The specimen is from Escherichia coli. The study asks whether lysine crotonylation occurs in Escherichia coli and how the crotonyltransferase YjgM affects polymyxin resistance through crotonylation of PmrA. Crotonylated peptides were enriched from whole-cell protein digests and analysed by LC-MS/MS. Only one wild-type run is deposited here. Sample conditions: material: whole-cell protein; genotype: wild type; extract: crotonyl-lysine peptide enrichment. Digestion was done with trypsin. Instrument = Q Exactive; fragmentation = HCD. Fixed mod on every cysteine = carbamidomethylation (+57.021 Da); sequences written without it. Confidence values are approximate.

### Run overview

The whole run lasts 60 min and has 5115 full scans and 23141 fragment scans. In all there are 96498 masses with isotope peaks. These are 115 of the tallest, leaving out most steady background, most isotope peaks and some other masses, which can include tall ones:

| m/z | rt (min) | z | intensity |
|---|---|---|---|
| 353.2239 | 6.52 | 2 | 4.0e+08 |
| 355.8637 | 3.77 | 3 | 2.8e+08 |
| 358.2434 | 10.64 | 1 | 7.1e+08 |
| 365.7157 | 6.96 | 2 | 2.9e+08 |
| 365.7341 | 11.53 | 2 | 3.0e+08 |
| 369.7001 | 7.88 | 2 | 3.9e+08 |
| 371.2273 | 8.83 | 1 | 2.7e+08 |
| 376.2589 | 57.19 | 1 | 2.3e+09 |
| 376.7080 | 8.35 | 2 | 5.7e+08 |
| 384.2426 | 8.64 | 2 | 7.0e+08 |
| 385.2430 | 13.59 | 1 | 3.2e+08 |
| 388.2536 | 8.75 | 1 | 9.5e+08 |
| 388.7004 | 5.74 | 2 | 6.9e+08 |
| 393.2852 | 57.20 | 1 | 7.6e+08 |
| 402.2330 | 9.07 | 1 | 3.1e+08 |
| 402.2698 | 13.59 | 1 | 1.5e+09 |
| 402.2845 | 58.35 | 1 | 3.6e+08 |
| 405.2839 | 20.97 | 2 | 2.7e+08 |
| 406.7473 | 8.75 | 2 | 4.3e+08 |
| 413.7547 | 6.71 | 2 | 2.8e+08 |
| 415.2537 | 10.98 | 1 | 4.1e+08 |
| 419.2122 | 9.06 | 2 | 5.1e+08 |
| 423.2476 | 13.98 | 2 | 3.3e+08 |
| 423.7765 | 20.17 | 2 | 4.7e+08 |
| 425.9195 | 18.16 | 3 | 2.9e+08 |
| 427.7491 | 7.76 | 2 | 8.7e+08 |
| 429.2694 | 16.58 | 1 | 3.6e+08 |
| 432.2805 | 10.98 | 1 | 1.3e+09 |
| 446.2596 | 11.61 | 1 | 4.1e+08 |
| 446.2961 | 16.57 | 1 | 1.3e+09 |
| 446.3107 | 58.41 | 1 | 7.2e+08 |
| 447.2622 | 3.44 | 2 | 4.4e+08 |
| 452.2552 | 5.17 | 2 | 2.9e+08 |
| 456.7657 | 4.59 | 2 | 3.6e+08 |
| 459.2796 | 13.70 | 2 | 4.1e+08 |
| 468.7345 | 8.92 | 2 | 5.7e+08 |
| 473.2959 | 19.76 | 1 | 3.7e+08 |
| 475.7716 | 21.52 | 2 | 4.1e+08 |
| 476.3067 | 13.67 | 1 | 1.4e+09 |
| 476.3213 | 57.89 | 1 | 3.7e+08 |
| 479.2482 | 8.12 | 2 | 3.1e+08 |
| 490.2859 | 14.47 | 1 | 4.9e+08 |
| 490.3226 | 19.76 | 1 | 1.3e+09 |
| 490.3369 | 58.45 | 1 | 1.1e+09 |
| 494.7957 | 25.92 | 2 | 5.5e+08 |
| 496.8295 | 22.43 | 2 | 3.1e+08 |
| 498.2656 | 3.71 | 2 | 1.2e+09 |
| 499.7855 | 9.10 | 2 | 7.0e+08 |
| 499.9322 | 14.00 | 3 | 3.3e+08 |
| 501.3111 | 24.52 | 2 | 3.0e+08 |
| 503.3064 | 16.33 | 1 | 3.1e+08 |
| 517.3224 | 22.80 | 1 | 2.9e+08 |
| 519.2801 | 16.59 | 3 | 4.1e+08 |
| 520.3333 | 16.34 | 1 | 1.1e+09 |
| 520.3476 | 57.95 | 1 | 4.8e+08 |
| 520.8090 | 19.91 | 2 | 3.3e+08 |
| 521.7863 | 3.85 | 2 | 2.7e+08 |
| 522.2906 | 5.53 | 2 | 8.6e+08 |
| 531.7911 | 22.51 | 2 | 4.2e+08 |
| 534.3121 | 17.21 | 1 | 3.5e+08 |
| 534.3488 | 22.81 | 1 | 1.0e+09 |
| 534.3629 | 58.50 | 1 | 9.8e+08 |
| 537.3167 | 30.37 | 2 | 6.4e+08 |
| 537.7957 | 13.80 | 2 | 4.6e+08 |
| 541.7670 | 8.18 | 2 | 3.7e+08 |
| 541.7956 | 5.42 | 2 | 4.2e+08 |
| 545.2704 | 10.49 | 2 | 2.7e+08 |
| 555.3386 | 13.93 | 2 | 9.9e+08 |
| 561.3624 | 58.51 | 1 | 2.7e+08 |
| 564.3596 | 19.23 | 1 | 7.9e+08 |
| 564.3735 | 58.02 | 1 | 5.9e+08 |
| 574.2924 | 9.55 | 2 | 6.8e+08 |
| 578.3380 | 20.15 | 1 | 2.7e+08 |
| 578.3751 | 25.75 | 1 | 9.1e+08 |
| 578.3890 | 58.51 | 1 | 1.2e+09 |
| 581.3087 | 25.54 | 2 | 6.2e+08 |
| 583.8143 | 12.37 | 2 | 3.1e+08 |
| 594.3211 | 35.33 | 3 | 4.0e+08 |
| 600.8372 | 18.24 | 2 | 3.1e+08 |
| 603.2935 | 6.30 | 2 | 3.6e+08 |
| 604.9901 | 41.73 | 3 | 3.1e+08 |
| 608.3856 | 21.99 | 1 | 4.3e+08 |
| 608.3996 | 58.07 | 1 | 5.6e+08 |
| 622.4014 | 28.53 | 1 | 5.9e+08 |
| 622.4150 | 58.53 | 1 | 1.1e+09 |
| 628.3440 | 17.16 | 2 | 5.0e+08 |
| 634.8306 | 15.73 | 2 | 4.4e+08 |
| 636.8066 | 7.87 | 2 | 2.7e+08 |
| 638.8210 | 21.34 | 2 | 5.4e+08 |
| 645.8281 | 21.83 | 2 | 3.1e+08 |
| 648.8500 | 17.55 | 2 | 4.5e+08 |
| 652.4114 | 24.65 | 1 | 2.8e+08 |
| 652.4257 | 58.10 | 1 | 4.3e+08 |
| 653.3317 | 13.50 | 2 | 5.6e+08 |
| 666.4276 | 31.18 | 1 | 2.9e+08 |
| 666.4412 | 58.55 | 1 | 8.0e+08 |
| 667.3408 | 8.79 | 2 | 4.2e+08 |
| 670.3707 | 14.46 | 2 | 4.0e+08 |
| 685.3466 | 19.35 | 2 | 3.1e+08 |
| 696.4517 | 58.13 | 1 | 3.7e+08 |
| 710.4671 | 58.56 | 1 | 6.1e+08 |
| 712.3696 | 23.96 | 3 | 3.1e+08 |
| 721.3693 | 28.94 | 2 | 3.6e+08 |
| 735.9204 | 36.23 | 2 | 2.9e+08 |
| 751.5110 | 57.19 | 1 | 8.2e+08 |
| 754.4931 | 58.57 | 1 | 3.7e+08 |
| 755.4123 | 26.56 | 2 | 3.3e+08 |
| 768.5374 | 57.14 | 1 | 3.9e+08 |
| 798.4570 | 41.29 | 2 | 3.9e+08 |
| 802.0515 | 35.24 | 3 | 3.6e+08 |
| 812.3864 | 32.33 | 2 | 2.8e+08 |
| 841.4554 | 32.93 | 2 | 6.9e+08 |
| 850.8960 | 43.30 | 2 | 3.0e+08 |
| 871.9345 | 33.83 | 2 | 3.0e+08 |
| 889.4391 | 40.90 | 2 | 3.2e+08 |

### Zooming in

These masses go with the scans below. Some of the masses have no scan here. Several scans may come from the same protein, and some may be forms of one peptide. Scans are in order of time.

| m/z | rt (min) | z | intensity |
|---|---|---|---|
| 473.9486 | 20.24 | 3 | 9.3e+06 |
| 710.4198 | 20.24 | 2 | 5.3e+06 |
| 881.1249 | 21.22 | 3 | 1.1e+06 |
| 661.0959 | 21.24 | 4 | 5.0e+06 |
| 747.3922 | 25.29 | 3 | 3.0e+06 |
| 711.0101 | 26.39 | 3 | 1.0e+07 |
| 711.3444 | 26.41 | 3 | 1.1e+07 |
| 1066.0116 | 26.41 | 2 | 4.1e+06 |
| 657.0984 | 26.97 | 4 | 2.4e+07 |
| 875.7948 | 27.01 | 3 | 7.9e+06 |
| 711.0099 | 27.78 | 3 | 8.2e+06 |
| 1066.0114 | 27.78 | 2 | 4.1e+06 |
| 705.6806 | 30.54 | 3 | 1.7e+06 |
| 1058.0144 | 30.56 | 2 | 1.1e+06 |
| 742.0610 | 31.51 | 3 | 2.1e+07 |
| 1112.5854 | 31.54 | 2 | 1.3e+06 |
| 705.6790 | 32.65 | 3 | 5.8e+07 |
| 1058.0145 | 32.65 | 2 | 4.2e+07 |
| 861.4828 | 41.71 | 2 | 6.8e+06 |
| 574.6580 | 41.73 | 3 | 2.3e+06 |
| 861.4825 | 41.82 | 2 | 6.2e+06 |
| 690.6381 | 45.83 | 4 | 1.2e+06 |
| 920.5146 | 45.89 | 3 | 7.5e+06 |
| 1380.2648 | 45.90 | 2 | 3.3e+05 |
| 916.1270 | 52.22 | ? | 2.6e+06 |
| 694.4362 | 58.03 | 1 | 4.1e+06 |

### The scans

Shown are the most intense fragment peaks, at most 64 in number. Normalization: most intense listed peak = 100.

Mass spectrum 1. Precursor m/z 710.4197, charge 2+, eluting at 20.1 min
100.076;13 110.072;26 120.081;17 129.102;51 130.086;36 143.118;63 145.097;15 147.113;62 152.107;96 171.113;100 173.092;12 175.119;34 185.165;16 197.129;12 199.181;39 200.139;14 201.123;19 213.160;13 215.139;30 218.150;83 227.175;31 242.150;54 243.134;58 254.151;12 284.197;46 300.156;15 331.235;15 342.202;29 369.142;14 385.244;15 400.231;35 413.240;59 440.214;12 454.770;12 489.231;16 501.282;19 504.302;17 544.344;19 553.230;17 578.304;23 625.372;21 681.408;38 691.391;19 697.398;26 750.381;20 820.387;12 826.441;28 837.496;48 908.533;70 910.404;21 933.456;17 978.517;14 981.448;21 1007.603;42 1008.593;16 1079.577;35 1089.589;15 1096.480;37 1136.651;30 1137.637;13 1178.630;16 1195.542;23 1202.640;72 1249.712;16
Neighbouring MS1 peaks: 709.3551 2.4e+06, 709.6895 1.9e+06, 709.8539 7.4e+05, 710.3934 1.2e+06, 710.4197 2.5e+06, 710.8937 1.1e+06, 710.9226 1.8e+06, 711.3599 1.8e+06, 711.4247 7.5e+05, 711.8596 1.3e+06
Assignment: AVLEVAGVHNVLAK
How sure: 0.99
Protein: Small ribosomal subunit protein uS5 (rpsE, P0A7W3)
Identified fragments:
110.072	imm. H
129.102	y1-18
130.086	y1-17
143.118	a2
147.113	y1
171.113	b2
185.165	int. VL-28
200.139	y2-18
201.123	y2-17
213.160	int. VL
215.139	int. LE-28
218.150	y2
243.134	int. LE
284.197	b3
300.156	int. EVA
331.235	y3
342.202	int. VLE
385.244	a4
413.240	b4
454.770	y9^2
504.302	y10^2
544.344	y5
625.372	y12^2
681.408	y6
837.496	y8
908.533	y9
1007.603	y10
1136.651	y11

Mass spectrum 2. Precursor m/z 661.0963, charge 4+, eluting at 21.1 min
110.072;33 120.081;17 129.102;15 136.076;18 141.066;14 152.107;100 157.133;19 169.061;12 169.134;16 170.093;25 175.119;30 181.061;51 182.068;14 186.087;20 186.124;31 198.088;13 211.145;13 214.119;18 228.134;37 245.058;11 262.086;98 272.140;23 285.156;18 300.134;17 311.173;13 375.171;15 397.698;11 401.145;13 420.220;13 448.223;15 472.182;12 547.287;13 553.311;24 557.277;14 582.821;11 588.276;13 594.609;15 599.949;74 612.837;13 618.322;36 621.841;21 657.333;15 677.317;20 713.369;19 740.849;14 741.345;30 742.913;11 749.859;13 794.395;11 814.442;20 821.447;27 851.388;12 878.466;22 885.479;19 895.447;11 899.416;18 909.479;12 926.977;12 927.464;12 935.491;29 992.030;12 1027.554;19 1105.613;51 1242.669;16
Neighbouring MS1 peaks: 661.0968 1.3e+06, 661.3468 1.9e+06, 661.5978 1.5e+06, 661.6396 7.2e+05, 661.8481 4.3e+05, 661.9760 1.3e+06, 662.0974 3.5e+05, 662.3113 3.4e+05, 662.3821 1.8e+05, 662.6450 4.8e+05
Assignment: NM(+15.99)INVALNNGTLQHPVK(+68.03)GVHTGSR
How sure: 0.99
Protein: Small ribosomal subunit protein uS5 (rpsE, P0A7W3)
Identified fragments:
110.072	imm. H
175.119	y1
198.088	b2-64
245.058	b2-17
262.086	b2
285.156	int. NVA
311.173	b3-64
375.171	b3
420.220	y4
472.182	b4-17
553.311	y10^2
557.277	y5
588.276	b5
612.837	y11-18^2
621.841	y11^2
713.369	y7
821.447	y15^2
878.466	y16^2
909.479	y8
926.977	y17-17^2
935.491	y17^2
992.030	y18^2
1027.554	y19^2
1105.613	y10
1242.669	y11

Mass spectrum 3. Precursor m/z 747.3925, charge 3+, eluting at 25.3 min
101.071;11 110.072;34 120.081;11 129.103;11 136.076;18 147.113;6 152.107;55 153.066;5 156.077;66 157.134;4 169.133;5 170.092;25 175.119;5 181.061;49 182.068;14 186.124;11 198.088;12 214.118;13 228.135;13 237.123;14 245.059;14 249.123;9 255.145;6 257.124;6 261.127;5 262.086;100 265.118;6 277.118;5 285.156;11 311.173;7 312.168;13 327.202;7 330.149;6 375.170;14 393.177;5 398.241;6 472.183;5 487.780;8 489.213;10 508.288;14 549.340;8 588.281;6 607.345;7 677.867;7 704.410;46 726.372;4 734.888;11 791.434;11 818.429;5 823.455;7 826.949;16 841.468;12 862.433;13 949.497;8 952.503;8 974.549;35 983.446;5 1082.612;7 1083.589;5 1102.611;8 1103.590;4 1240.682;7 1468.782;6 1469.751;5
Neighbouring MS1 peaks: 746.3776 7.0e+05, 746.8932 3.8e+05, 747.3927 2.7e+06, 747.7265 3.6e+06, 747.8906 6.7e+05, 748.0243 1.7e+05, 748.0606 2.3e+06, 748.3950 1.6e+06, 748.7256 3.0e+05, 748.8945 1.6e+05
Relative to scan 2, this peptide measures about 401.20 Da lighter. Shared peaks include that scan's b2, b3 and b5. Moved by the same mass: scan 2's y5 to 156.077 (y1 here), y7 to 312.168 (y3 here), y8 to 508.288 (y4 here), y10 to 704.410 (y6 here), y11 to 841.468 (y7 here).
Assignment: NM(+15.99)INVALNNGTLQHPVK(+68.03)GVH
How sure: 0.90
Protein: Small ribosomal subunit protein uS5 (rpsE, P0A7W3)
Identified fragments:
101.071	imm. Q
110.072	imm. H
156.077	y1
186.124	int. NV-28
198.088	b2-64
214.118	int. NV
228.135	int. IN
245.059	b2-17
255.145	y2
261.127	int. M(+15.99)I
262.086	b2
285.156	int. NVA
311.173	b3-64
312.168	y3
327.202	int. INV
375.170	b3
398.241	int. INVA
472.183	b4-17
489.213	b4
508.288	y4
549.340	int. PVK(+68.03)GV
588.281	b5
677.867	y12^2
704.410	y6
726.372	y13-17^2
734.888	y13^2
791.434	y14^2
818.429	y15-17^2
826.949	y15^2
841.468	y7
952.503	y8-17
1082.612	y9
1240.682	y11

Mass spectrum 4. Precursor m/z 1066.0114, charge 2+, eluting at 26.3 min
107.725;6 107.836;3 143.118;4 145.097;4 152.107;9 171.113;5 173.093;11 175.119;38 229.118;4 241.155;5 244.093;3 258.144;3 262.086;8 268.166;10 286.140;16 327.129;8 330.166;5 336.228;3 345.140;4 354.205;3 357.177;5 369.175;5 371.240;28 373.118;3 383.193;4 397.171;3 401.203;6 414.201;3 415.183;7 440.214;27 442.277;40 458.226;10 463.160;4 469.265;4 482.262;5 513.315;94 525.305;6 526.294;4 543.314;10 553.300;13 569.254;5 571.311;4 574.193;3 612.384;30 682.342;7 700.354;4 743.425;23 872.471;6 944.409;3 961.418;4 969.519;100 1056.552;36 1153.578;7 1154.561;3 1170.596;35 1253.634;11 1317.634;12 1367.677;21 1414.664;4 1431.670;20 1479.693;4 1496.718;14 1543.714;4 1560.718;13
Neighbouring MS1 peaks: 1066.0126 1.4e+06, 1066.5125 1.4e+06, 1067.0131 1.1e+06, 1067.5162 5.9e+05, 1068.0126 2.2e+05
Assignment: ATIDGLENM(+15.99)NSPEMVAAK(+68.03)R
How sure: 0.99
Protein: Small ribosomal subunit protein uS5 (rpsE, P0A7W3)
Identified fragments:
143.118	int. GL-28
145.097	a2
171.113	int. GL
173.093	b2
175.119	y1
229.118	int. ID
244.093	int. EN
262.086	int. NM(+15.99)
268.166	b3-18
286.140	int. IDG
330.166	int. TID
357.177	int. LEN
371.240	y2
383.193	b4-18
401.203	b4
414.201	int. GLEN
415.183	int. DGLE
440.214	b5-18
442.277	y3
458.226	b5
463.160	int. NM(+15.99)NS
513.315	y4
543.314	a6
553.300	b6-18
571.311	b6
612.384	y5
682.342	b7-18
700.354	b7
743.425	y6
872.471	y7
944.409	b9-17
969.519	y8
1056.552	y9
1153.578	y10-17
1170.596	y10
1253.634	y11-64
1317.634	y11
1367.677	y12-64
1431.670	y12
1496.718	y13-64
1560.718	y13

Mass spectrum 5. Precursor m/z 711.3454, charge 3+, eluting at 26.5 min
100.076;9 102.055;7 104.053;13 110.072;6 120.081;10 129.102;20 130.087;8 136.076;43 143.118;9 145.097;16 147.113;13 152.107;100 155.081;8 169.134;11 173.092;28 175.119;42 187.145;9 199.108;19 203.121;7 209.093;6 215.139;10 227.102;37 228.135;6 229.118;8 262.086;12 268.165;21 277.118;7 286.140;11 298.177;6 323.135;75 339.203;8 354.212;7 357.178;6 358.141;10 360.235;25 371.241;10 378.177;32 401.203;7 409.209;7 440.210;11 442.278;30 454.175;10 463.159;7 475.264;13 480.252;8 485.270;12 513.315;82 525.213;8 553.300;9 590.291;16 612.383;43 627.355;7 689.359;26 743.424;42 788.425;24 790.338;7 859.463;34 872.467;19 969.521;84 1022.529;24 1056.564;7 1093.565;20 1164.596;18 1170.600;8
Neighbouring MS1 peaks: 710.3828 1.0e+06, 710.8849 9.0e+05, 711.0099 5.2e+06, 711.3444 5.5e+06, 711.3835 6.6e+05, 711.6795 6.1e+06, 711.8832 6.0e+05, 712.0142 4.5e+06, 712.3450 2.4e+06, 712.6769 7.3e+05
Assignment: ATIDGLENM(+15.99)NSPEMVAAK(+68.03)R selected as M+1
How sure: 0.90
Protein: Small ribosomal subunit protein uS5 (rpsE, P0A7W3)
Identified fragments:
102.055	imm. E
104.053	imm. M
145.097	a2
155.081	b2-18
173.092	b2
175.119	y1
187.145	int. TI-28
199.108	int. PE-28
209.093	int. PE-18
215.139	int. TI
227.102	int. PE
229.118	int. ID
262.086	int. NM(+15.99)
268.165	b3-18
286.140	int. IDG
339.203	int. AAK(+68.03)
354.212	y2-17
357.178	int. LEN
358.141	int. PEM
371.241	y2
401.203	b4
440.210	b5-18
442.278	y3
463.159	int. NM(+15.99)NS
513.315	y4
553.300	b6-18
612.383	y5
743.424	y6
872.467	y7
969.521	y8
1170.600	y10

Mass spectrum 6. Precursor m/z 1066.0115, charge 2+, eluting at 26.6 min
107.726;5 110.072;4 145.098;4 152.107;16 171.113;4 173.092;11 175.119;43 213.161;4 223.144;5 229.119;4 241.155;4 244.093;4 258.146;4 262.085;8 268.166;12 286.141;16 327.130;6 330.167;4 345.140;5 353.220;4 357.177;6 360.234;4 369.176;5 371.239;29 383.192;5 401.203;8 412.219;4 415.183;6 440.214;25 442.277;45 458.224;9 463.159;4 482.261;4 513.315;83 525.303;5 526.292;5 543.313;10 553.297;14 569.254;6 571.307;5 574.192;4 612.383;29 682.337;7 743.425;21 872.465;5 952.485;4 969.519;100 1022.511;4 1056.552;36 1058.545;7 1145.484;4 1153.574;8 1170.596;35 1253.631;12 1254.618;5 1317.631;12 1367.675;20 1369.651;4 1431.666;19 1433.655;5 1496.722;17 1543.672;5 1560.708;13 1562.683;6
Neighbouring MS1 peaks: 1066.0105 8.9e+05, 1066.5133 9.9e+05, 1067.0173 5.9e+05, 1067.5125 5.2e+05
Same precursor as scan 4 and at about the same time. The peaks in common include that scan's y6, y7, y8, y9, y10, y11, y12 and y13.
Assignment: ATIDGLENM(+15.99)NSPEMVAAK(+68.03)R
How sure: 0.99
Protein: Small ribosomal subunit protein uS5 (rpsE, P0A7W3)
Identified fragments:
145.098	a2
171.113	int. GL
173.092	b2
175.119	y1
229.119	int. ID
244.093	int. EN
262.085	int. NM(+15.99)
268.166	b3-18
286.141	int. IDG
330.167	int. TID
357.177	int. LEN
371.239	y2
383.192	b4-18
401.203	b4
415.183	int. DGLE
440.214	b5-18
442.277	y3
458.224	b5
463.159	int. NM(+15.99)NS
513.315	y4
543.313	a6
553.297	b6-18
571.307	b6
612.383	y5
682.337	b7-18
743.425	y6
872.465	y7
952.485	y8-17
969.519	y8
1056.552	y9
1145.484	b11-17
1153.574	y10-17
1170.596	y10
1253.631	y11-64
1317.631	y11
1367.675	y12-64
1431.666	y12
1496.722	y13-64
1560.708	y13

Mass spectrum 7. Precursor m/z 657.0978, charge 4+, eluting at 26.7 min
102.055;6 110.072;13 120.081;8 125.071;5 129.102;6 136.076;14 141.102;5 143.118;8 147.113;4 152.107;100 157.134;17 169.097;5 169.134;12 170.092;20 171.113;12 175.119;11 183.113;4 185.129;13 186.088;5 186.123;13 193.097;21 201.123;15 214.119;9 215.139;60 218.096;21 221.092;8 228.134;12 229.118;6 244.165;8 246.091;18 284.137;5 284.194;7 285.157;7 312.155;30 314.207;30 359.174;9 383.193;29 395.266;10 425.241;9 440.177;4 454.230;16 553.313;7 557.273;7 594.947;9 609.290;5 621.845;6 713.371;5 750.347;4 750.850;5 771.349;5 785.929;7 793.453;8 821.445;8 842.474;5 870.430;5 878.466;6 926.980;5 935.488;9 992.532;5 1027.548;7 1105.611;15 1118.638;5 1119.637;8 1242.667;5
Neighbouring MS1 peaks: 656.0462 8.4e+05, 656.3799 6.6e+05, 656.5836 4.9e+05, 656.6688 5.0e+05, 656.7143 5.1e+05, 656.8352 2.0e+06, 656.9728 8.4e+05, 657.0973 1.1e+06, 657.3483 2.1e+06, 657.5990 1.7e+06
Compared with scan 2, the neutral mass is about 15.99 Da lighter. The peaks in common include that scan's y10, y10^2, y11, y11^2, y15^2, y16^2, y17^2 and y19^2. Shifted by that mass: scan 2's b2 to 246.091, b3 to 359.174.
Assignment: NMINVALNNGTLQHPVK(+68.03)GVHTGSR
How sure: 0.90
Protein: Small ribosomal subunit protein uS5 (rpsE, P0A7W3)
Identified fragments:
110.072	imm. H
175.119	y1
218.096	a2
246.091	b2
359.174	b3
553.313	y10^2
557.273	y5
621.845	y11^2
713.371	y7
821.445	y15^2
878.466	y16^2
926.980	y17-17^2
935.488	y17^2
1027.548	y19^2
1105.611	y10
1242.667	y11

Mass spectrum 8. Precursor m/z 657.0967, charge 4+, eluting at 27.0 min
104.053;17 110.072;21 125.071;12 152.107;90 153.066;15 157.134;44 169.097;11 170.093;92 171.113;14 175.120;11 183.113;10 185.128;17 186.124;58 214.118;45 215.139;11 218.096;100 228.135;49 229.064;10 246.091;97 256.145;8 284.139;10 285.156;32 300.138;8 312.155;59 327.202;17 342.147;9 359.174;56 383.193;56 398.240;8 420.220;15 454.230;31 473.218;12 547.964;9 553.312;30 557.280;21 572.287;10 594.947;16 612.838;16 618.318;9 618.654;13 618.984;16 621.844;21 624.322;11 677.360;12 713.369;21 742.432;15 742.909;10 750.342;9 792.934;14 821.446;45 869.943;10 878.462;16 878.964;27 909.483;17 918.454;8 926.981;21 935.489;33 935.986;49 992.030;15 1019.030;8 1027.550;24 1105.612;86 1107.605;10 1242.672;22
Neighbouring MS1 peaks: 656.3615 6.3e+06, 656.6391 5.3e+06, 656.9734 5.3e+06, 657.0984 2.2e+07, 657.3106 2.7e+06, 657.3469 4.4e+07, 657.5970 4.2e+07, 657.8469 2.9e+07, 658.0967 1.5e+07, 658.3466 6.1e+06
Same precursor as scan 7 and at about the same time. The peaks in common include scan 7's y10, y10^2, y11, y11^2, y15^2, y16^2, y17^2 and y19^2.
Assignment: NMINVALNNGTLQHPVK(+68.03)GVHTGSR
How sure: 0.99
Protein: Small ribosomal subunit protein uS5 (rpsE, P0A7W3)
Identified fragments:
104.053	imm. M
110.072	imm. H
157.134	int. AL-28
171.113	int. VA
175.120	y1
185.128	int. AL
186.124	int. NV-28
214.118	int. NV
215.139	int. TL
218.096	a2
228.135	int. IN
229.064	b2-17
246.091	b2
285.156	int. NVA
327.202	int. INV
342.147	b3-17
359.174	b3
398.240	int. INVA
420.220	y4
473.218	b4
547.964	y15^3
553.312	y10^2
557.280	y5
572.287	b5
612.838	y11-18^2
621.844	y11^2
677.360	y12-17^2
713.369	y7
792.934	y14^2
821.446	y15^2
878.462	y16^2
878.964	y16^2 isotope
909.483	y8
926.981	y17-17^2
935.489	y17^2
935.986	y17^2 isotope
992.030	y18^2
1019.030	y19-17^2
1027.550	y19^2
1105.612	y10
1242.672	y11

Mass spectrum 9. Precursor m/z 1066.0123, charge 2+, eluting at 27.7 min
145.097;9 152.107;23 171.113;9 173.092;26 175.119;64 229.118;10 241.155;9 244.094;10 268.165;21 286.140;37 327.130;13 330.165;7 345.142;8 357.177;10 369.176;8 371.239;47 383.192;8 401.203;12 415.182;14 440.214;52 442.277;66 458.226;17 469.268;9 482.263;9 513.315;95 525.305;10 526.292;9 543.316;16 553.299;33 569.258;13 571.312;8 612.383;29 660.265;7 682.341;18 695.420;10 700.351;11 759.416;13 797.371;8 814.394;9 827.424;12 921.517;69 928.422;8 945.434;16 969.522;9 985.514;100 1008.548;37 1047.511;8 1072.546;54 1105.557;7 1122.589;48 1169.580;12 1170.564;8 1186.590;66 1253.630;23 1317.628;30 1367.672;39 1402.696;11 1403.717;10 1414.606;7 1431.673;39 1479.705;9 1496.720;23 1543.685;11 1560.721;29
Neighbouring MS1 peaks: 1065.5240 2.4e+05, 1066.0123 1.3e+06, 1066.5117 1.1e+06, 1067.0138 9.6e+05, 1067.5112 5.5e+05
The same precursor as scan 6. A modification may sit on another residue here, which would move the fragments between the two sites. Recurring here: scan 6's y1, y2, y3, y4, y5, y11, y12 and y13.
Assignment: ATIDGLENMNSPEM(+15.99)VAAK(+68.03)R
How sure: 0.99
Protein: Small ribosomal subunit protein uS5 (rpsE, P0A7W3)
Identified fragments:
145.097	a2
171.113	int. GL
173.092	b2
175.119	y1
229.118	int. ID
244.094	int. EN
268.165	b3-18
286.140	int. IDG
330.165	int. TID
357.177	int. LEN
371.239	y2
383.192	b4-18
401.203	b4
415.182	int. DGLE
440.214	b5-18
442.277	y3
458.226	b5
513.315	y4
543.316	a6
553.299	b6-18
571.312	b6
612.383	y5
682.341	b7-18
695.420	y6-64
700.351	b7
759.416	y6
797.371	b8-17
814.394	b8
921.517	y8-64
945.434	b9
985.514	y8
1008.548	y9-64
1072.546	y9
1122.589	y10-64
1186.590	y10
1253.630	y11-64
1317.628	y11
1367.672	y12-64
1431.673	y12
1496.720	y13-64
1543.685	y13-17
1560.721	y13

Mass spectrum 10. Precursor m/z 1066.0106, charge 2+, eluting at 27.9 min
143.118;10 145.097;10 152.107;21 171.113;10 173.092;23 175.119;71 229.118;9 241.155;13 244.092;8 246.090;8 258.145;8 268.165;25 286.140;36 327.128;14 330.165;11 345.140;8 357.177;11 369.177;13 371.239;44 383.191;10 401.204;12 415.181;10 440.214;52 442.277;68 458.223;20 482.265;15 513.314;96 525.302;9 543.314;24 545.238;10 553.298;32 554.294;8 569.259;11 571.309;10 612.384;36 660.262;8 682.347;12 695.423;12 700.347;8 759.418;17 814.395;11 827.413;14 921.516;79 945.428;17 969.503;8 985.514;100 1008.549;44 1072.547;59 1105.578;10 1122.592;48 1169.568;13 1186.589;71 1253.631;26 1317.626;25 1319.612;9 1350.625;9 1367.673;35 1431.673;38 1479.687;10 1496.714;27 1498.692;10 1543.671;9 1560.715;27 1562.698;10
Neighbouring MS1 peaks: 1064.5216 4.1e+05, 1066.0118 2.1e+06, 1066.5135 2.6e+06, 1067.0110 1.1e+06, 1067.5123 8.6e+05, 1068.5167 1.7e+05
The same precursor as scan 4, but 2 min later. A modification may sit on another residue here, which would move the fragments between the two sites. Shared peaks include scan 4's y1, y2, y3, y4, y5, y11, y12 and y13.
Assignment: ATIDGLENMNSPEM(+15.99)VAAK(+68.03)R
How sure: 0.99
Protein: Small ribosomal subunit protein uS5 (rpsE, P0A7W3)
Identified fragments:
143.118	int. GL-28
145.097	a2
171.113	int. GL
173.092	b2
175.119	y1
229.118	int. ID
244.092	int. EN
246.090	int. NM
268.165	b3-18
286.140	int. IDG
330.165	int. TID
357.177	int. LEN
371.239	y2
383.191	b4-18
401.204	b4
415.181	int. DGLE
440.214	b5-18
442.277	y3
458.223	b5
513.314	y4
543.314	a6
553.298	b6-18
571.309	b6
612.384	y5
682.347	b7-18
695.423	y6-64
700.347	b7
759.418	y6
814.395	b8
921.516	y8-64
945.428	b9
985.514	y8
1008.549	y9-64
1072.547	y9
1122.592	y10-64
1169.568	y10-17
1186.589	y10
1253.631	y11-64
1317.626	y11
1367.673	y12-64
1431.673	y12
1496.714	y13-64
1560.715	y13

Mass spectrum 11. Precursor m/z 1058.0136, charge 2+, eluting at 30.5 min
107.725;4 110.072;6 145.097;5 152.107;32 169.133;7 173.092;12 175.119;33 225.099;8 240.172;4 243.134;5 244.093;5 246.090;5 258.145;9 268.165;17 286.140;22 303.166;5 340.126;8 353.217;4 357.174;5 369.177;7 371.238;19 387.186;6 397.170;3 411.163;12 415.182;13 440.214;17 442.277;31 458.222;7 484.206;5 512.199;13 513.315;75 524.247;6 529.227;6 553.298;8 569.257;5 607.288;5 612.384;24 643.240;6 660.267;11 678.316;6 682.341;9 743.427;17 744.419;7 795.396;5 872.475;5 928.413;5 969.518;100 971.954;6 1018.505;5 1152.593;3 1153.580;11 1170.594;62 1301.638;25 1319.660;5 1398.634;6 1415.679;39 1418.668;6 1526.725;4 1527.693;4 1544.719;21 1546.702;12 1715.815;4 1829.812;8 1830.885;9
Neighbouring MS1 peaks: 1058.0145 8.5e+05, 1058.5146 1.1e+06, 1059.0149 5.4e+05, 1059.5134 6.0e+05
Relative to scan 10, this peptide measures about 15.99 Da lighter. Recurring here: scan 10's b2, b5, y1, y2, y3, y4 and y5. Shifted by that mass: scan 10's y6 to 743.427, y8 to 969.518, y10 to 1170.594, y11 to 1301.638, y12 to 1415.679.
Assignment: ATIDGLENMNSPEMVAAK(+68.03)R
How sure: 0.99
Protein: Small ribosomal subunit protein uS5 (rpsE, P0A7W3)
Identified fragments:
145.097	a2
173.092	b2
175.119	y1
243.134	int. LE
244.093	int. EN
246.090	int. NM
268.165	b3-18
286.140	int. IDG
357.174	int. LEN
371.238	y2
387.186	int. TIDG
415.182	int. DGLE
440.214	b5-18
442.277	y3
458.222	b5
513.315	y4
553.298	b6-18
612.384	y5
682.341	b7-18
743.427	y6
928.413	b9-17
969.518	y8
1152.593	y10-18
1170.594	y10
1301.638	y11
1415.679	y12
1527.693	y13-17
1544.719	y13

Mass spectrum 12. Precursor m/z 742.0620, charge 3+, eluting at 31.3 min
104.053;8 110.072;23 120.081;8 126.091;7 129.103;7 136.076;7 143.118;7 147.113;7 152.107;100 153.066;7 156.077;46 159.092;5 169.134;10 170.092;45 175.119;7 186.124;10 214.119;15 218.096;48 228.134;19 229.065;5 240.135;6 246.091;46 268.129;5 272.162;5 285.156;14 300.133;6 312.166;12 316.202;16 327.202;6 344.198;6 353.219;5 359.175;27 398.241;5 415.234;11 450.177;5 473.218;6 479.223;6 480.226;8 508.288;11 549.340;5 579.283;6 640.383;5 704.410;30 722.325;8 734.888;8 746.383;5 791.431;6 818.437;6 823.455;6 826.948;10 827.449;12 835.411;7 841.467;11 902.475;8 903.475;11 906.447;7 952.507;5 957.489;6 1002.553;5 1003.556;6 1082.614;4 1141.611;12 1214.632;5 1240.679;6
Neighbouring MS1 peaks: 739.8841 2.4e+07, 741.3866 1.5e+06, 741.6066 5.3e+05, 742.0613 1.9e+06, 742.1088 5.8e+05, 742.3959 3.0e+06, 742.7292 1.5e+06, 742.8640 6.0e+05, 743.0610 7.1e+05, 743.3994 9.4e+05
Against scan 3, this peptide measures about 15.99 Da lighter. Shared peaks include scan 3's y4, y6, y7, y9, y11, y13^2, y14^2 and y15^2. Moved by the same mass: scan 3's b2 to 246.091, b3 to 359.175, b4 to 473.218.
Assignment: NMINVALNNGTLQHPVK(+68.03)GVH
How sure: 0.90
Protein: Small ribosomal subunit protein uS5 (rpsE, P0A7W3)
Identified fragments:
104.053	imm. M
110.072	imm. H
156.077	y1
186.124	int. NV-28
214.119	int. NV
218.096	a2
228.134	int. IN
229.065	b2-17
246.091	b2
272.162	int. GTL
285.156	int. NVA
312.166	y3
327.202	int. INV
344.198	y6-17^2
353.219	int. VK(+68.03)G
359.175	b3
398.241	int. INVA
473.218	b4
508.288	y4
549.340	int. PVK(+68.03)GV
704.410	y6
734.888	y13^2
791.431	y14^2
818.437	y15-17^2
826.948	y15^2
827.449	y15^2 isotope
841.467	y7
952.507	y8-17
1082.614	y9
1240.679	y11

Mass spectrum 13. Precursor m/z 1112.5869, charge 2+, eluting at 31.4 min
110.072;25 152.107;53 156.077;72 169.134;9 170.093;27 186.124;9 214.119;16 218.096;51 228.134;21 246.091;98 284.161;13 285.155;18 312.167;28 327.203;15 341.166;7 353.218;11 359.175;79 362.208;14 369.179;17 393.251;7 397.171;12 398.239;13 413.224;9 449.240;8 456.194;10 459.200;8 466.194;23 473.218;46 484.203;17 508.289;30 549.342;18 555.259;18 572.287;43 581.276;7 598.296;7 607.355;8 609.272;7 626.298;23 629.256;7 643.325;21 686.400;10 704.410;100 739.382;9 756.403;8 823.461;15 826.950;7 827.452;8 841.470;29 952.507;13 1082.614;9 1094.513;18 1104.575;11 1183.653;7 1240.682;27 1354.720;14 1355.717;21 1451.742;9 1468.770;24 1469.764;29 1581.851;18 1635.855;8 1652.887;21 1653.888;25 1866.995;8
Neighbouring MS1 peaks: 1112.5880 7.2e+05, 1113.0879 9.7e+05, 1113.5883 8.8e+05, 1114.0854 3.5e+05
The same neutral mass as scan 12, in a different charge state and at about the same time. The peaks in common include that scan's y1, y3, y4, y6, y7, y9, y11 and y15^2.
Assignment: NMINVALNNGTLQHPVK(+68.03)GVH
How sure: 0.90
Protein: Small ribosomal subunit protein uS5 (rpsE, P0A7W3)
Identified fragments:
110.072	imm. H
156.077	y1
186.124	int. NV-28
214.119	int. NV
218.096	a2
228.134	int. IN
246.091	b2
285.155	int. NVA
312.167	y3
327.203	int. INV
341.166	b3-18
353.218	int. VK(+68.03)G
359.175	b3
393.251	int. PVK(+68.03)
398.239	int. INVA
456.194	b4-17
473.218	b4
508.289	y4
549.342	int. PVK(+68.03)GV
555.259	b5-17
572.287	b5
607.355	y5
626.298	b6-17
643.325	b6
704.410	y6
739.382	b7-17
756.403	b7
826.950	y15^2
827.452	y15^2 isotope
841.470	y7
952.507	y8-17
1082.614	y9
1183.653	y10
1240.682	y11
1354.720	y12
1355.717	y12 isotope
1451.742	y13-17
1468.770	y13
1469.764	y13 isotope
1581.851	y14
1635.855	y15-17
1652.887	y15
1653.888	y15 isotope

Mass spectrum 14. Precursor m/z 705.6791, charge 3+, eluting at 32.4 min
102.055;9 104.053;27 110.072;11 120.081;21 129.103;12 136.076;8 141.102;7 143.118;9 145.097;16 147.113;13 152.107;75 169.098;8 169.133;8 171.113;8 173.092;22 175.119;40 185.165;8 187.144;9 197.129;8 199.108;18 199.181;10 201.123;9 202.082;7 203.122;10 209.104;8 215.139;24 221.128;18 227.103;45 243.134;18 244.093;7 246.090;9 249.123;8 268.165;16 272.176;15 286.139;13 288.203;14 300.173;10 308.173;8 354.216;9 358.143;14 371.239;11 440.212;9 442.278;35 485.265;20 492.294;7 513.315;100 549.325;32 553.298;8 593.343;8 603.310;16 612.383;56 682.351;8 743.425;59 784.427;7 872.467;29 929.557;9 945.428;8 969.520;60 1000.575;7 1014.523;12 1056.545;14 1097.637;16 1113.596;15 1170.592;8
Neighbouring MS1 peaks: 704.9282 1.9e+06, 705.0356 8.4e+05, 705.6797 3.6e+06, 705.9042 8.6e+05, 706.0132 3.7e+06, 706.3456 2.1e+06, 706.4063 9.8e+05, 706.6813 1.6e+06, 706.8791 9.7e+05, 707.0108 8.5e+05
The same neutral mass as scan 11, at another charge, but 2 min later. Recurring here: scan 11's y1, y2, y3, y4, y5, y6, y8 and y10.
Assignment: ATIDGLENMNSPEMVAAK(+68.03)R
How sure: 0.99
Protein: Small ribosomal subunit protein uS5 (rpsE, P0A7W3)
Identified fragments:
102.055	imm. E
104.053	imm. M
143.118	int. GL-28
145.097	a2
171.113	int. GL
173.092	b2
175.119	y1
187.144	int. TI-28
197.129	int. TI-18
199.108	int. PE-28
202.082	int. NS
215.139	int. TI
227.103	int. PE
243.134	int. LE
244.093	int. EN
246.090	int. NM
268.165	b3-18
286.139	int. IDG
354.216	y2-17
358.143	int. PEM
371.239	y2
440.212	b5-18
442.278	y3
485.265	y8^2
513.315	y4
553.298	b6-18
612.383	y5
743.425	y6
872.467	y7
945.428	b9
969.520	y8
1056.545	y9
1170.592	y10

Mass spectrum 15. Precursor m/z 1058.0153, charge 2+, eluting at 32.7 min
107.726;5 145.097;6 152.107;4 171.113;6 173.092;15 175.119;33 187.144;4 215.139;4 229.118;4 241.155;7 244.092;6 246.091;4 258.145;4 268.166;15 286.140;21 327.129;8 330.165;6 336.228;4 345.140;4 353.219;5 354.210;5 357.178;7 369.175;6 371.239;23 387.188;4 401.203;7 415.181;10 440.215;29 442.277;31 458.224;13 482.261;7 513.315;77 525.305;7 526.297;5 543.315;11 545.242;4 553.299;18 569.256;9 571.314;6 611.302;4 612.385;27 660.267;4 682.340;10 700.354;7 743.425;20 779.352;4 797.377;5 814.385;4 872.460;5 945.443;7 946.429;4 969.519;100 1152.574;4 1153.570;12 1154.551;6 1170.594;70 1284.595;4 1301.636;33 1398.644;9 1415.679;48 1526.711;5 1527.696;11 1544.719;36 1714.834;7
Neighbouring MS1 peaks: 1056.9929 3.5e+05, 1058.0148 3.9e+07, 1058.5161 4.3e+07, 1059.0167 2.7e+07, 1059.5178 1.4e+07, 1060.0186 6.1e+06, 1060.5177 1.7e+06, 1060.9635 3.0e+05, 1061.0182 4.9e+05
Same neutral mass as scan 14, in a different charge state and at about the same time. Shared peaks include that scan's y2, y3, y4, y5, y6, y7, y8 and y10.
Assignment: ATIDGLENMNSPEMVAAK(+68.03)R
How sure: 0.99
Protein: Small ribosomal subunit protein uS5 (rpsE, P0A7W3)
Identified fragments:
145.097	a2
171.113	int. GL
173.092	b2
175.119	y1
187.144	int. TI-28
215.139	int. TI
229.118	int. ID
244.092	int. EN
246.091	int. NM
268.166	b3-18
286.140	int. IDG
330.165	int. TID
354.210	y2-17
357.178	int. LEN
371.239	y2
387.188	int. TIDG
401.203	b4
415.181	int. DGLE
440.215	b5-18
442.277	y3
458.224	b5
513.315	y4
543.315	a6
553.299	b6-18
571.314	b6
612.385	y5
682.340	b7-18
700.354	b7
743.425	y6
797.377	b8-17
872.460	y7
945.443	b9
969.519	y8
1152.574	y10-18
1153.570	y10-17
1170.594	y10
1284.595	y11-17
1301.636	y11
1398.644	y12-17
1415.679	y12
1526.711	y13-18
1527.696	y13-17
1544.719	y13
1714.834	y15

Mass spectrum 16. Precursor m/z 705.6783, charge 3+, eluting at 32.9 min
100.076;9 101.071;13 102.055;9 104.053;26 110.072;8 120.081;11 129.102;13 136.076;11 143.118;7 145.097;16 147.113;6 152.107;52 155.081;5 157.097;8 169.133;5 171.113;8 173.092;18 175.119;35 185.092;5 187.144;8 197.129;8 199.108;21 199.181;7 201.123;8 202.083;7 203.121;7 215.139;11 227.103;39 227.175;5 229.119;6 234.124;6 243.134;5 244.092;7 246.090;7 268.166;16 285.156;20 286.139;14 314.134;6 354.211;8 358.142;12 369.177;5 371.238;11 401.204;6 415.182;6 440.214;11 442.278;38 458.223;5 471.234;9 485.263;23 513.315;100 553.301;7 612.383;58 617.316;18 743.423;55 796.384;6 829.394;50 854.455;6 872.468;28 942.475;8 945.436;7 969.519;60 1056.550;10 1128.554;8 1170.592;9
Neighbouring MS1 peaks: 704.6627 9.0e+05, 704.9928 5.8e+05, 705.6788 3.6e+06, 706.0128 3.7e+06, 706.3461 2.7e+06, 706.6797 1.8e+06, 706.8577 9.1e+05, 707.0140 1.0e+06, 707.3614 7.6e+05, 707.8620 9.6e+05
The same neutral mass as scan 11, at another charge, but 2 min later. Shared peaks include scan 11's y1, y2, y3, y4, y5, y6, y8 and y10.
Assignment: ATIDGLENMNSPEMVAAK(+68.03)R
How sure: 0.99
Protein: Small ribosomal subunit protein uS5 (rpsE, P0A7W3)
Identified fragments:
102.055	imm. E
104.053	imm. M
143.118	int. GL-28
145.097	a2
155.081	b2-18
157.097	int. SP-28
171.113	int. GL
173.092	b2
175.119	y1
185.092	int. SP
187.144	int. TI-28
197.129	int. TI-18
199.108	int. PE-28
201.123	int. ID-28
202.083	int. NS
215.139	int. TI
227.103	int. PE
229.119	int. ID
243.134	int. LE
244.092	int. EN
246.090	int. NM
268.166	b3-18
286.139	int. IDG
314.134	int. SPE
354.211	y2-17
358.142	int. PEM
371.238	y2
401.204	b4
415.182	int. DGLE
440.214	b5-18
442.278	y3
458.223	b5
485.263	y8^2
513.315	y4
553.301	b6-18
612.383	y5
743.423	y6
796.384	b8-18
854.455	y7-18
872.468	y7
945.436	b9
969.519	y8
1056.550	y9
1170.592	y10

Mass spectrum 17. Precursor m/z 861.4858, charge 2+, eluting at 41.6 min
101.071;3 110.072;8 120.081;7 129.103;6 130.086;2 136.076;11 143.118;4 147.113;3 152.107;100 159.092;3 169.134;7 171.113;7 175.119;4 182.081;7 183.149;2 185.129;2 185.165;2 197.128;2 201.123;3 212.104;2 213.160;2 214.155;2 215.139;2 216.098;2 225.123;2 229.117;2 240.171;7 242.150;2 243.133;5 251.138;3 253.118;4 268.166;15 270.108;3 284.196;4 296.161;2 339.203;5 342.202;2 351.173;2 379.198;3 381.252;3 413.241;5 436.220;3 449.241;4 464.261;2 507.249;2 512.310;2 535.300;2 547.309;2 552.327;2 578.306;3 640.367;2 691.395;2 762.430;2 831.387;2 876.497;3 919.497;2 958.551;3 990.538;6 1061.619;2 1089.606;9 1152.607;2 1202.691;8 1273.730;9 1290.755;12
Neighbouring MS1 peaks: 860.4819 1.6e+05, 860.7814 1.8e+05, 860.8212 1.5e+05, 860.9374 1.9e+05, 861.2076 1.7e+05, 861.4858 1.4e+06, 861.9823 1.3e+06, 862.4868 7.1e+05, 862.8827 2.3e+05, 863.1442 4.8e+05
Relative to scan 1, this peptide measures about 302.13 Da heavier. The peaks in common include that scan's b2, b3 and b4. Moved by the same mass: that scan's y1 to 449.241 (y3 here).
Assignment: AVLEVAGVHNVLAK(+68.03)AY
How sure: 0.90
Protein: Small ribosomal subunit protein uS5 (rpsE, P0A7W3)
Identified fragments:
110.072	imm. H
136.076	imm. Y
143.118	a2
171.113	b2
182.081	y1
253.118	y2
284.196	b3
339.203	int. AK(+68.03)A
342.202	int. VLE
381.252	int. LAK(+68.03)
413.241	b4
449.241	y3
464.261	int. HNVL
512.310	b5
640.367	b7
762.430	b15-17^2
876.497	b9
990.538	b10
1061.619	a11
1089.606	b11
1202.691	b12
1273.730	b13

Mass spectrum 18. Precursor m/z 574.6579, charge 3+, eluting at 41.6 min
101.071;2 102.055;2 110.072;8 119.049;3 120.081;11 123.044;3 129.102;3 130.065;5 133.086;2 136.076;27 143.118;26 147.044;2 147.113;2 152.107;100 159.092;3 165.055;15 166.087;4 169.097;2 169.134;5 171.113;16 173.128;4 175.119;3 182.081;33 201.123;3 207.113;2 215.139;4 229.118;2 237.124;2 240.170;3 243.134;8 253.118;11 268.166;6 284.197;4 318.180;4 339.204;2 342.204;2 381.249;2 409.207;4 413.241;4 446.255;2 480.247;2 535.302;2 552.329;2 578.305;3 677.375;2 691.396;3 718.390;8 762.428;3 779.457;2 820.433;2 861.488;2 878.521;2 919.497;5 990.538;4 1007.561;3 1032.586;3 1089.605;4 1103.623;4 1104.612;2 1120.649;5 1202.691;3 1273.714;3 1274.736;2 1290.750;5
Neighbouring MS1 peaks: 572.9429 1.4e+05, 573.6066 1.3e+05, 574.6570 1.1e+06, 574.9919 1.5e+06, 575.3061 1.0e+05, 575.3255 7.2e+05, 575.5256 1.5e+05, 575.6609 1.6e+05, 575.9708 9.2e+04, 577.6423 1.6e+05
Same neutral mass as scan 17, at another charge and at about the same time. Shared peaks include scan 17's b2, b3, b4, b10, b11, b12, y1 and y2.
Assignment: AVLEVAGVHNVLAK(+68.03)AY
How sure: 0.90
Protein: Small ribosomal subunit protein uS5 (rpsE, P0A7W3)
Identified fragments:
102.055	imm. E
110.072	imm. H
136.076	imm. Y
143.118	a2
171.113	b2
182.081	y1
253.118	y2
284.197	b3
339.204	int. AK(+68.03)A
342.204	int. VLE
381.249	int. LAK(+68.03)
413.241	b4
762.428	b15-17^2
861.488	p^2
990.538	b10
1089.605	b11
1202.691	b12

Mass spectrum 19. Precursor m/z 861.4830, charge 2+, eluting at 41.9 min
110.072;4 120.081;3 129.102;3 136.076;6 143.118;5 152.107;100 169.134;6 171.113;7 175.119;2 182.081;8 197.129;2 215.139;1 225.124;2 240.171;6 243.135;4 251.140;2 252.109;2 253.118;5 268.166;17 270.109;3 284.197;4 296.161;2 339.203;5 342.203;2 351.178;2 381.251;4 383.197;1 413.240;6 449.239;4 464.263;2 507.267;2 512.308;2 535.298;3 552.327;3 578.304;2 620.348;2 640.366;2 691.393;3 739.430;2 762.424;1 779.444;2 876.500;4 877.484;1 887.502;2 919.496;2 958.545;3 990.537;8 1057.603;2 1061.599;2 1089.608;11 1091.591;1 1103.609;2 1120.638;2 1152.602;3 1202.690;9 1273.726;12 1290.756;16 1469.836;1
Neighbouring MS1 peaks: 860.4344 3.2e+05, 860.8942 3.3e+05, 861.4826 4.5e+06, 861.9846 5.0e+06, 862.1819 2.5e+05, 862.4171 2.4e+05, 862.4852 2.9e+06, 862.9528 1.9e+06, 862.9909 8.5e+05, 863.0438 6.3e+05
The same neutral mass as scan 18, in a different charge state and at about the same time. Shared peaks include scan 18's b2, b3, b4, b10, b11, b12, y1 and y2.
Assignment: AVLEVAGVHNVLAK(+68.03)AY
How sure: 0.90
Protein: Small ribosomal subunit protein uS5 (rpsE, P0A7W3)
Identified fragments:
110.072	imm. H
136.076	imm. Y
143.118	a2
171.113	b2
182.081	y1
253.118	y2
284.197	b3
339.203	int. AK(+68.03)A
342.203	int. VLE
351.178	int. VHN
381.251	int. LAK(+68.03)
413.240	b4
449.239	y3
464.263	int. HNVL
512.308	b5
640.366	b7
739.430	b8
876.500	b9
990.537	b10
1089.608	b11
1202.690	b12
1273.726	b13
1469.836	b14

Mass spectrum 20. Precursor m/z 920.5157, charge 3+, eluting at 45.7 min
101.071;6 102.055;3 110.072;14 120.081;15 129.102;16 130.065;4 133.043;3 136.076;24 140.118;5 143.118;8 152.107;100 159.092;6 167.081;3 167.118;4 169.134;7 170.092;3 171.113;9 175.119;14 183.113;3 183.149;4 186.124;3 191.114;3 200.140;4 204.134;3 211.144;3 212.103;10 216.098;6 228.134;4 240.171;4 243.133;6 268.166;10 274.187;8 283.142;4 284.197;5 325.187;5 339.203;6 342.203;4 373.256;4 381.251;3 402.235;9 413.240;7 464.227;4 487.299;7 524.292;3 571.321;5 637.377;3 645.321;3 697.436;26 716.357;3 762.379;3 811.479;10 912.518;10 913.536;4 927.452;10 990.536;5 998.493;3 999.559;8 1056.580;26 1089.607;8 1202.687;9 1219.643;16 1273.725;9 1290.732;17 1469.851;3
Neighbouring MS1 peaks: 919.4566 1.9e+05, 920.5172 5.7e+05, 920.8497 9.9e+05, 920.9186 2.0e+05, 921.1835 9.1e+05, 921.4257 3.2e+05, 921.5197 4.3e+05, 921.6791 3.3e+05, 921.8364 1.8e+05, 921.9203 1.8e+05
Against scan 17, this peptide measures about 1037.57 Da heavier. Shared peaks include scan 17's b2, b3, b4, b10, b11, b12 and b13. Moved by the same mass: scan 17's y1 to 1219.643 (y11 here).
Assignment: AVLEVAGVHNVLAK(+68.03)AYGSTNPINVVR
How sure: 0.99
Protein: Small ribosomal subunit protein uS5 (rpsE, P0A7W3)
Identified fragments:
102.055	imm. E
110.072	imm. H
136.076	imm. Y
143.118	a2
171.113	b2
175.119	y1
183.149	int. PI-28
200.140	int. IN-28
211.144	int. PI
212.103	int. NP
216.098	int. TN
228.134	int. IN
240.171	int. AK(+68.03)-28
243.133	int. LE
268.166	int. AK(+68.03)
274.187	y2
284.197	b3
325.187	int. NPI
339.203	int. AK(+68.03)A
342.203	int. VLE
373.256	y3
381.251	int. LAK(+68.03)
413.240	b4
487.299	y4
697.436	y6
811.479	y7
912.518	y8
990.536	b10
999.559	y9
1056.580	y10
1089.607	b11
1202.687	b12
1219.643	y11
1273.725	b13
1469.851	b14

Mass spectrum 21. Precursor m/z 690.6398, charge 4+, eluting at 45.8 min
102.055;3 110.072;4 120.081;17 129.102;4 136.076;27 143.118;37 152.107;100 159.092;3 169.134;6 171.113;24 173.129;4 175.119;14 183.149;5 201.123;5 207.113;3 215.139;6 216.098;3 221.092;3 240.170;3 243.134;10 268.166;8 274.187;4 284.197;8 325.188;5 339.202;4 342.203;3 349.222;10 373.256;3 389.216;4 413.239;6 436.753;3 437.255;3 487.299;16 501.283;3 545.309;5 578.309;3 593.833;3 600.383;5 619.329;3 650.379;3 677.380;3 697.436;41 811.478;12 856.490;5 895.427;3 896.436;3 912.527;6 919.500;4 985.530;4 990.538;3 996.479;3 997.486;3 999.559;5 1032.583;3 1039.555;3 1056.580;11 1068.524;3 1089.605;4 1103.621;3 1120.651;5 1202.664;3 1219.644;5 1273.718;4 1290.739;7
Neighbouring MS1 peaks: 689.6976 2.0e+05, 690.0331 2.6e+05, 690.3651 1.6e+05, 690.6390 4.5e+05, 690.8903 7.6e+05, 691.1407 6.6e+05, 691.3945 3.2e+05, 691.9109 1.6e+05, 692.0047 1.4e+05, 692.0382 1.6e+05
Same neutral mass as scan 20, at another charge and at about the same time. The peaks in common include that scan's y3, y4, y6, y7, y8, y9, y10 and y11.
Assignment: AVLEVAGVHNVLAK(+68.03)AYGSTNPINVVR
How sure: 0.90
Protein: Small ribosomal subunit protein uS5 (rpsE, P0A7W3)
Identified fragments:
102.055	imm. E
110.072	imm. H
136.076	imm. Y
143.118	a2
171.113	b2
175.119	y1
215.139	int. LE-28
216.098	int. TN
221.092	int. YG
240.170	int. AK(+68.03)-28
243.134	int. LE
268.166	int. AK(+68.03)
274.187	y2
284.197	b3
325.188	int. NPI
339.202	int. AK(+68.03)A
342.203	int. VLE
349.222	y6^2
373.256	y3
413.239	b4
487.299	y4
545.309	b11^2
600.383	y5
697.436	y6
811.478	y7
912.527	y8
990.538	b10
999.559	y9
1039.555	y10-17
1056.580	y10
1089.605	b11
1219.644	y11
1273.718	b13

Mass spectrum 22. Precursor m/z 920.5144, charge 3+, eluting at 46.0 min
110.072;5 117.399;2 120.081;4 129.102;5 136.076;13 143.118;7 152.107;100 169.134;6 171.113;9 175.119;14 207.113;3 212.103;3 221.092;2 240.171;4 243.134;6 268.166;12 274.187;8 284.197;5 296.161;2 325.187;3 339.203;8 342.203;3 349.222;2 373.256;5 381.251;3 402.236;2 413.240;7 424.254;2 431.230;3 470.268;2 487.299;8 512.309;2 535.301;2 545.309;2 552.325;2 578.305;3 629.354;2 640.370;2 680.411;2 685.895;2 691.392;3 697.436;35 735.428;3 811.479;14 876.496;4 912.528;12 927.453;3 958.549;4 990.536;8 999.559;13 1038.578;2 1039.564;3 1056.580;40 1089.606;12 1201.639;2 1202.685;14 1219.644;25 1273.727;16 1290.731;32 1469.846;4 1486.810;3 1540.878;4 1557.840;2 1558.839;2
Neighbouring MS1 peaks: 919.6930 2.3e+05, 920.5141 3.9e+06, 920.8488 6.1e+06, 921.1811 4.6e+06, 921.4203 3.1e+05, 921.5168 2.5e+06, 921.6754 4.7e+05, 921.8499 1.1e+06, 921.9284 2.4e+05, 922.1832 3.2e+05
Same precursor as scan 20 and at about the same time. The peaks in common include scan 20's y3, y4, y6, y7, y8, y9, y10 and y11.
Assignment: AVLEVAGVHNVLAK(+68.03)AYGSTNPINVVR
How sure: 0.99
Protein: Small ribosomal subunit protein uS5 (rpsE, P0A7W3)
Identified fragments:
110.072	imm. H
136.076	imm. Y
143.118	a2
171.113	b2
175.119	y1
212.103	int. NP
221.092	int. YG
240.171	int. AK(+68.03)-28
243.134	int. LE
268.166	int. AK(+68.03)
274.187	y2
284.197	b3
325.187	int. NPI
339.203	int. AK(+68.03)A
342.203	int. VLE
349.222	y6^2
373.256	y3
381.251	int. LAK(+68.03)
413.240	b4
424.254	int. PINV
431.230	int. K(+68.03)AY
470.268	y4-17
487.299	y4
512.309	b5
545.309	b11^2
640.370	b7
680.411	y6-17
697.436	y6
735.428	b14^2
811.479	y7
876.496	b9
912.528	y8
990.536	b10
999.559	y9
1038.578	y10-18
1056.580	y10
1089.606	b11
1201.639	y11-18
1202.685	b12
1219.644	y11
1273.727	b13
1469.846	b14
1486.810	y13
1540.878	b15
1557.840	y14
1558.839	y14 isotope

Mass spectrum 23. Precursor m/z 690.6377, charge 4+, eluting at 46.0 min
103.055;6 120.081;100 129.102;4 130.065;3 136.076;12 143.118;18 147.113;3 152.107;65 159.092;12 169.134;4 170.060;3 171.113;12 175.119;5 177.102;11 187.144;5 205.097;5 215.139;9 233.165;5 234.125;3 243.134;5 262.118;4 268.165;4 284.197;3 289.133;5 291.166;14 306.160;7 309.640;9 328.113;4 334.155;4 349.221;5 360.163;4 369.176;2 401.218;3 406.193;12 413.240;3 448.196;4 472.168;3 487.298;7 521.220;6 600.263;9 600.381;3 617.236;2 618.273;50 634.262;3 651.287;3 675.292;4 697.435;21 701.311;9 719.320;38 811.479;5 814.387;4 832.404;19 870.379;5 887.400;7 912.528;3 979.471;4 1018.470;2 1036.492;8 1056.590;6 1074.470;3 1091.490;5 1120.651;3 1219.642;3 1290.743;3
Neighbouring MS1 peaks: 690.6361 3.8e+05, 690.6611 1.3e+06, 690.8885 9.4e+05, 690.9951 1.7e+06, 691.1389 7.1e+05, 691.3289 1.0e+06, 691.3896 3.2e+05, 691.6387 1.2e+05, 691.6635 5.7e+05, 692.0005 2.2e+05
Same neutral mass as scan 22, in a different charge state and at about the same time. Recurring here: scan 22's b4, y1, y4, y6, y6^2, y7, y8 and y11.
Assignment: AVLEVAGVHNVLAK(+68.03)AYGSTNPINVVR
How sure: 0.90
Protein: Small ribosomal subunit protein uS5 (rpsE, P0A7W3)
Identified fragments:
136.076	imm. Y
143.118	a2
171.113	b2
175.119	y1
284.197	b3
349.221	y6^2
413.240	b4
487.298	y4
600.381	y5
697.435	y6
811.479	y7
912.528	y8
1219.642	y11

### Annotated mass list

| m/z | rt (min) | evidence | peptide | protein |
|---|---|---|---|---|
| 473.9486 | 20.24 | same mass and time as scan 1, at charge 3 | AVLEVAGVHNVLAK | rpsE |
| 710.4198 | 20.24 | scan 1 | AVLEVAGVHNVLAK | rpsE |
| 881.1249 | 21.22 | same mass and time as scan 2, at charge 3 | NM(+15.99)INVALNNGTLQHPVK(+68.03)GVHTGSR | rpsE |
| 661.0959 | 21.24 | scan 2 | NM(+15.99)INVALNNGTLQHPVK(+68.03)GVHTGSR | rpsE |
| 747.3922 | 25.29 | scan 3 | NM(+15.99)INVALNNGTLQHPVK(+68.03)GVH | rpsE |
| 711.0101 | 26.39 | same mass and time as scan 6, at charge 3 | ATIDGLENM(+15.99)NSPEMVAAK(+68.03)R | rpsE |
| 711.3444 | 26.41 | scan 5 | ATIDGLENM(+15.99)NSPEMVAAK(+68.03)R selected as M+1 | rpsE |
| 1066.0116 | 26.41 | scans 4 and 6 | ATIDGLENM(+15.99)NSPEMVAAK(+68.03)R | rpsE |
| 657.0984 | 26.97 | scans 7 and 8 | NMINVALNNGTLQHPVK(+68.03)GVHTGSR | rpsE |
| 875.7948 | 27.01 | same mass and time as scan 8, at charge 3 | NMINVALNNGTLQHPVK(+68.03)GVHTGSR | rpsE |
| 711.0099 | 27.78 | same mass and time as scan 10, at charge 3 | ATIDGLENMNSPEM(+15.99)VAAK(+68.03)R | rpsE |
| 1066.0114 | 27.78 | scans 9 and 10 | ATIDGLENMNSPEM(+15.99)VAAK(+68.03)R | rpsE |
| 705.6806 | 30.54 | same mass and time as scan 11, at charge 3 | ATIDGLENMNSPEMVAAK(+68.03)R | rpsE |
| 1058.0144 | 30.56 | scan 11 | ATIDGLENMNSPEMVAAK(+68.03)R | rpsE |
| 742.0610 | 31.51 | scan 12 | NMINVALNNGTLQHPVK(+68.03)GVH | rpsE |
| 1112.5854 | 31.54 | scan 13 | NMINVALNNGTLQHPVK(+68.03)GVH | rpsE |
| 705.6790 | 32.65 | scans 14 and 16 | ATIDGLENMNSPEMVAAK(+68.03)R | rpsE |
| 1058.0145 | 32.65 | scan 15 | ATIDGLENMNSPEMVAAK(+68.03)R | rpsE |
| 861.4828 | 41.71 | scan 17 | AVLEVAGVHNVLAK(+68.03)AY | rpsE |
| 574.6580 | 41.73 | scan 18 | AVLEVAGVHNVLAK(+68.03)AY | rpsE |
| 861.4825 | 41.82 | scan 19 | AVLEVAGVHNVLAK(+68.03)AY | rpsE |
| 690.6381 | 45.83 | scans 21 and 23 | AVLEVAGVHNVLAK(+68.03)AYGSTNPINVVR | rpsE |
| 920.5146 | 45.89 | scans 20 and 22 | AVLEVAGVHNVLAK(+68.03)AYGSTNPINVVR | rpsE |
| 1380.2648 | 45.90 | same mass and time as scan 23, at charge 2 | AVLEVAGVHNVLAK(+68.03)AYGSTNPINVVR | rpsE |
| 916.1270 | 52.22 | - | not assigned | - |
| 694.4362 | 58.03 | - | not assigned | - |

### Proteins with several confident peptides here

- Scans 1, 2, 3, 4, 5, 6, 7, 8, 9, 10, 11, 12, 13, 14, 15, 16, 17, 18, 19, 20, 21, 22 and 23: 6 peptides of Small ribosomal subunit protein uS5 (rpsE, P0A7W3). These scans cover residues 70-93 and 113-157 of its 167 residues.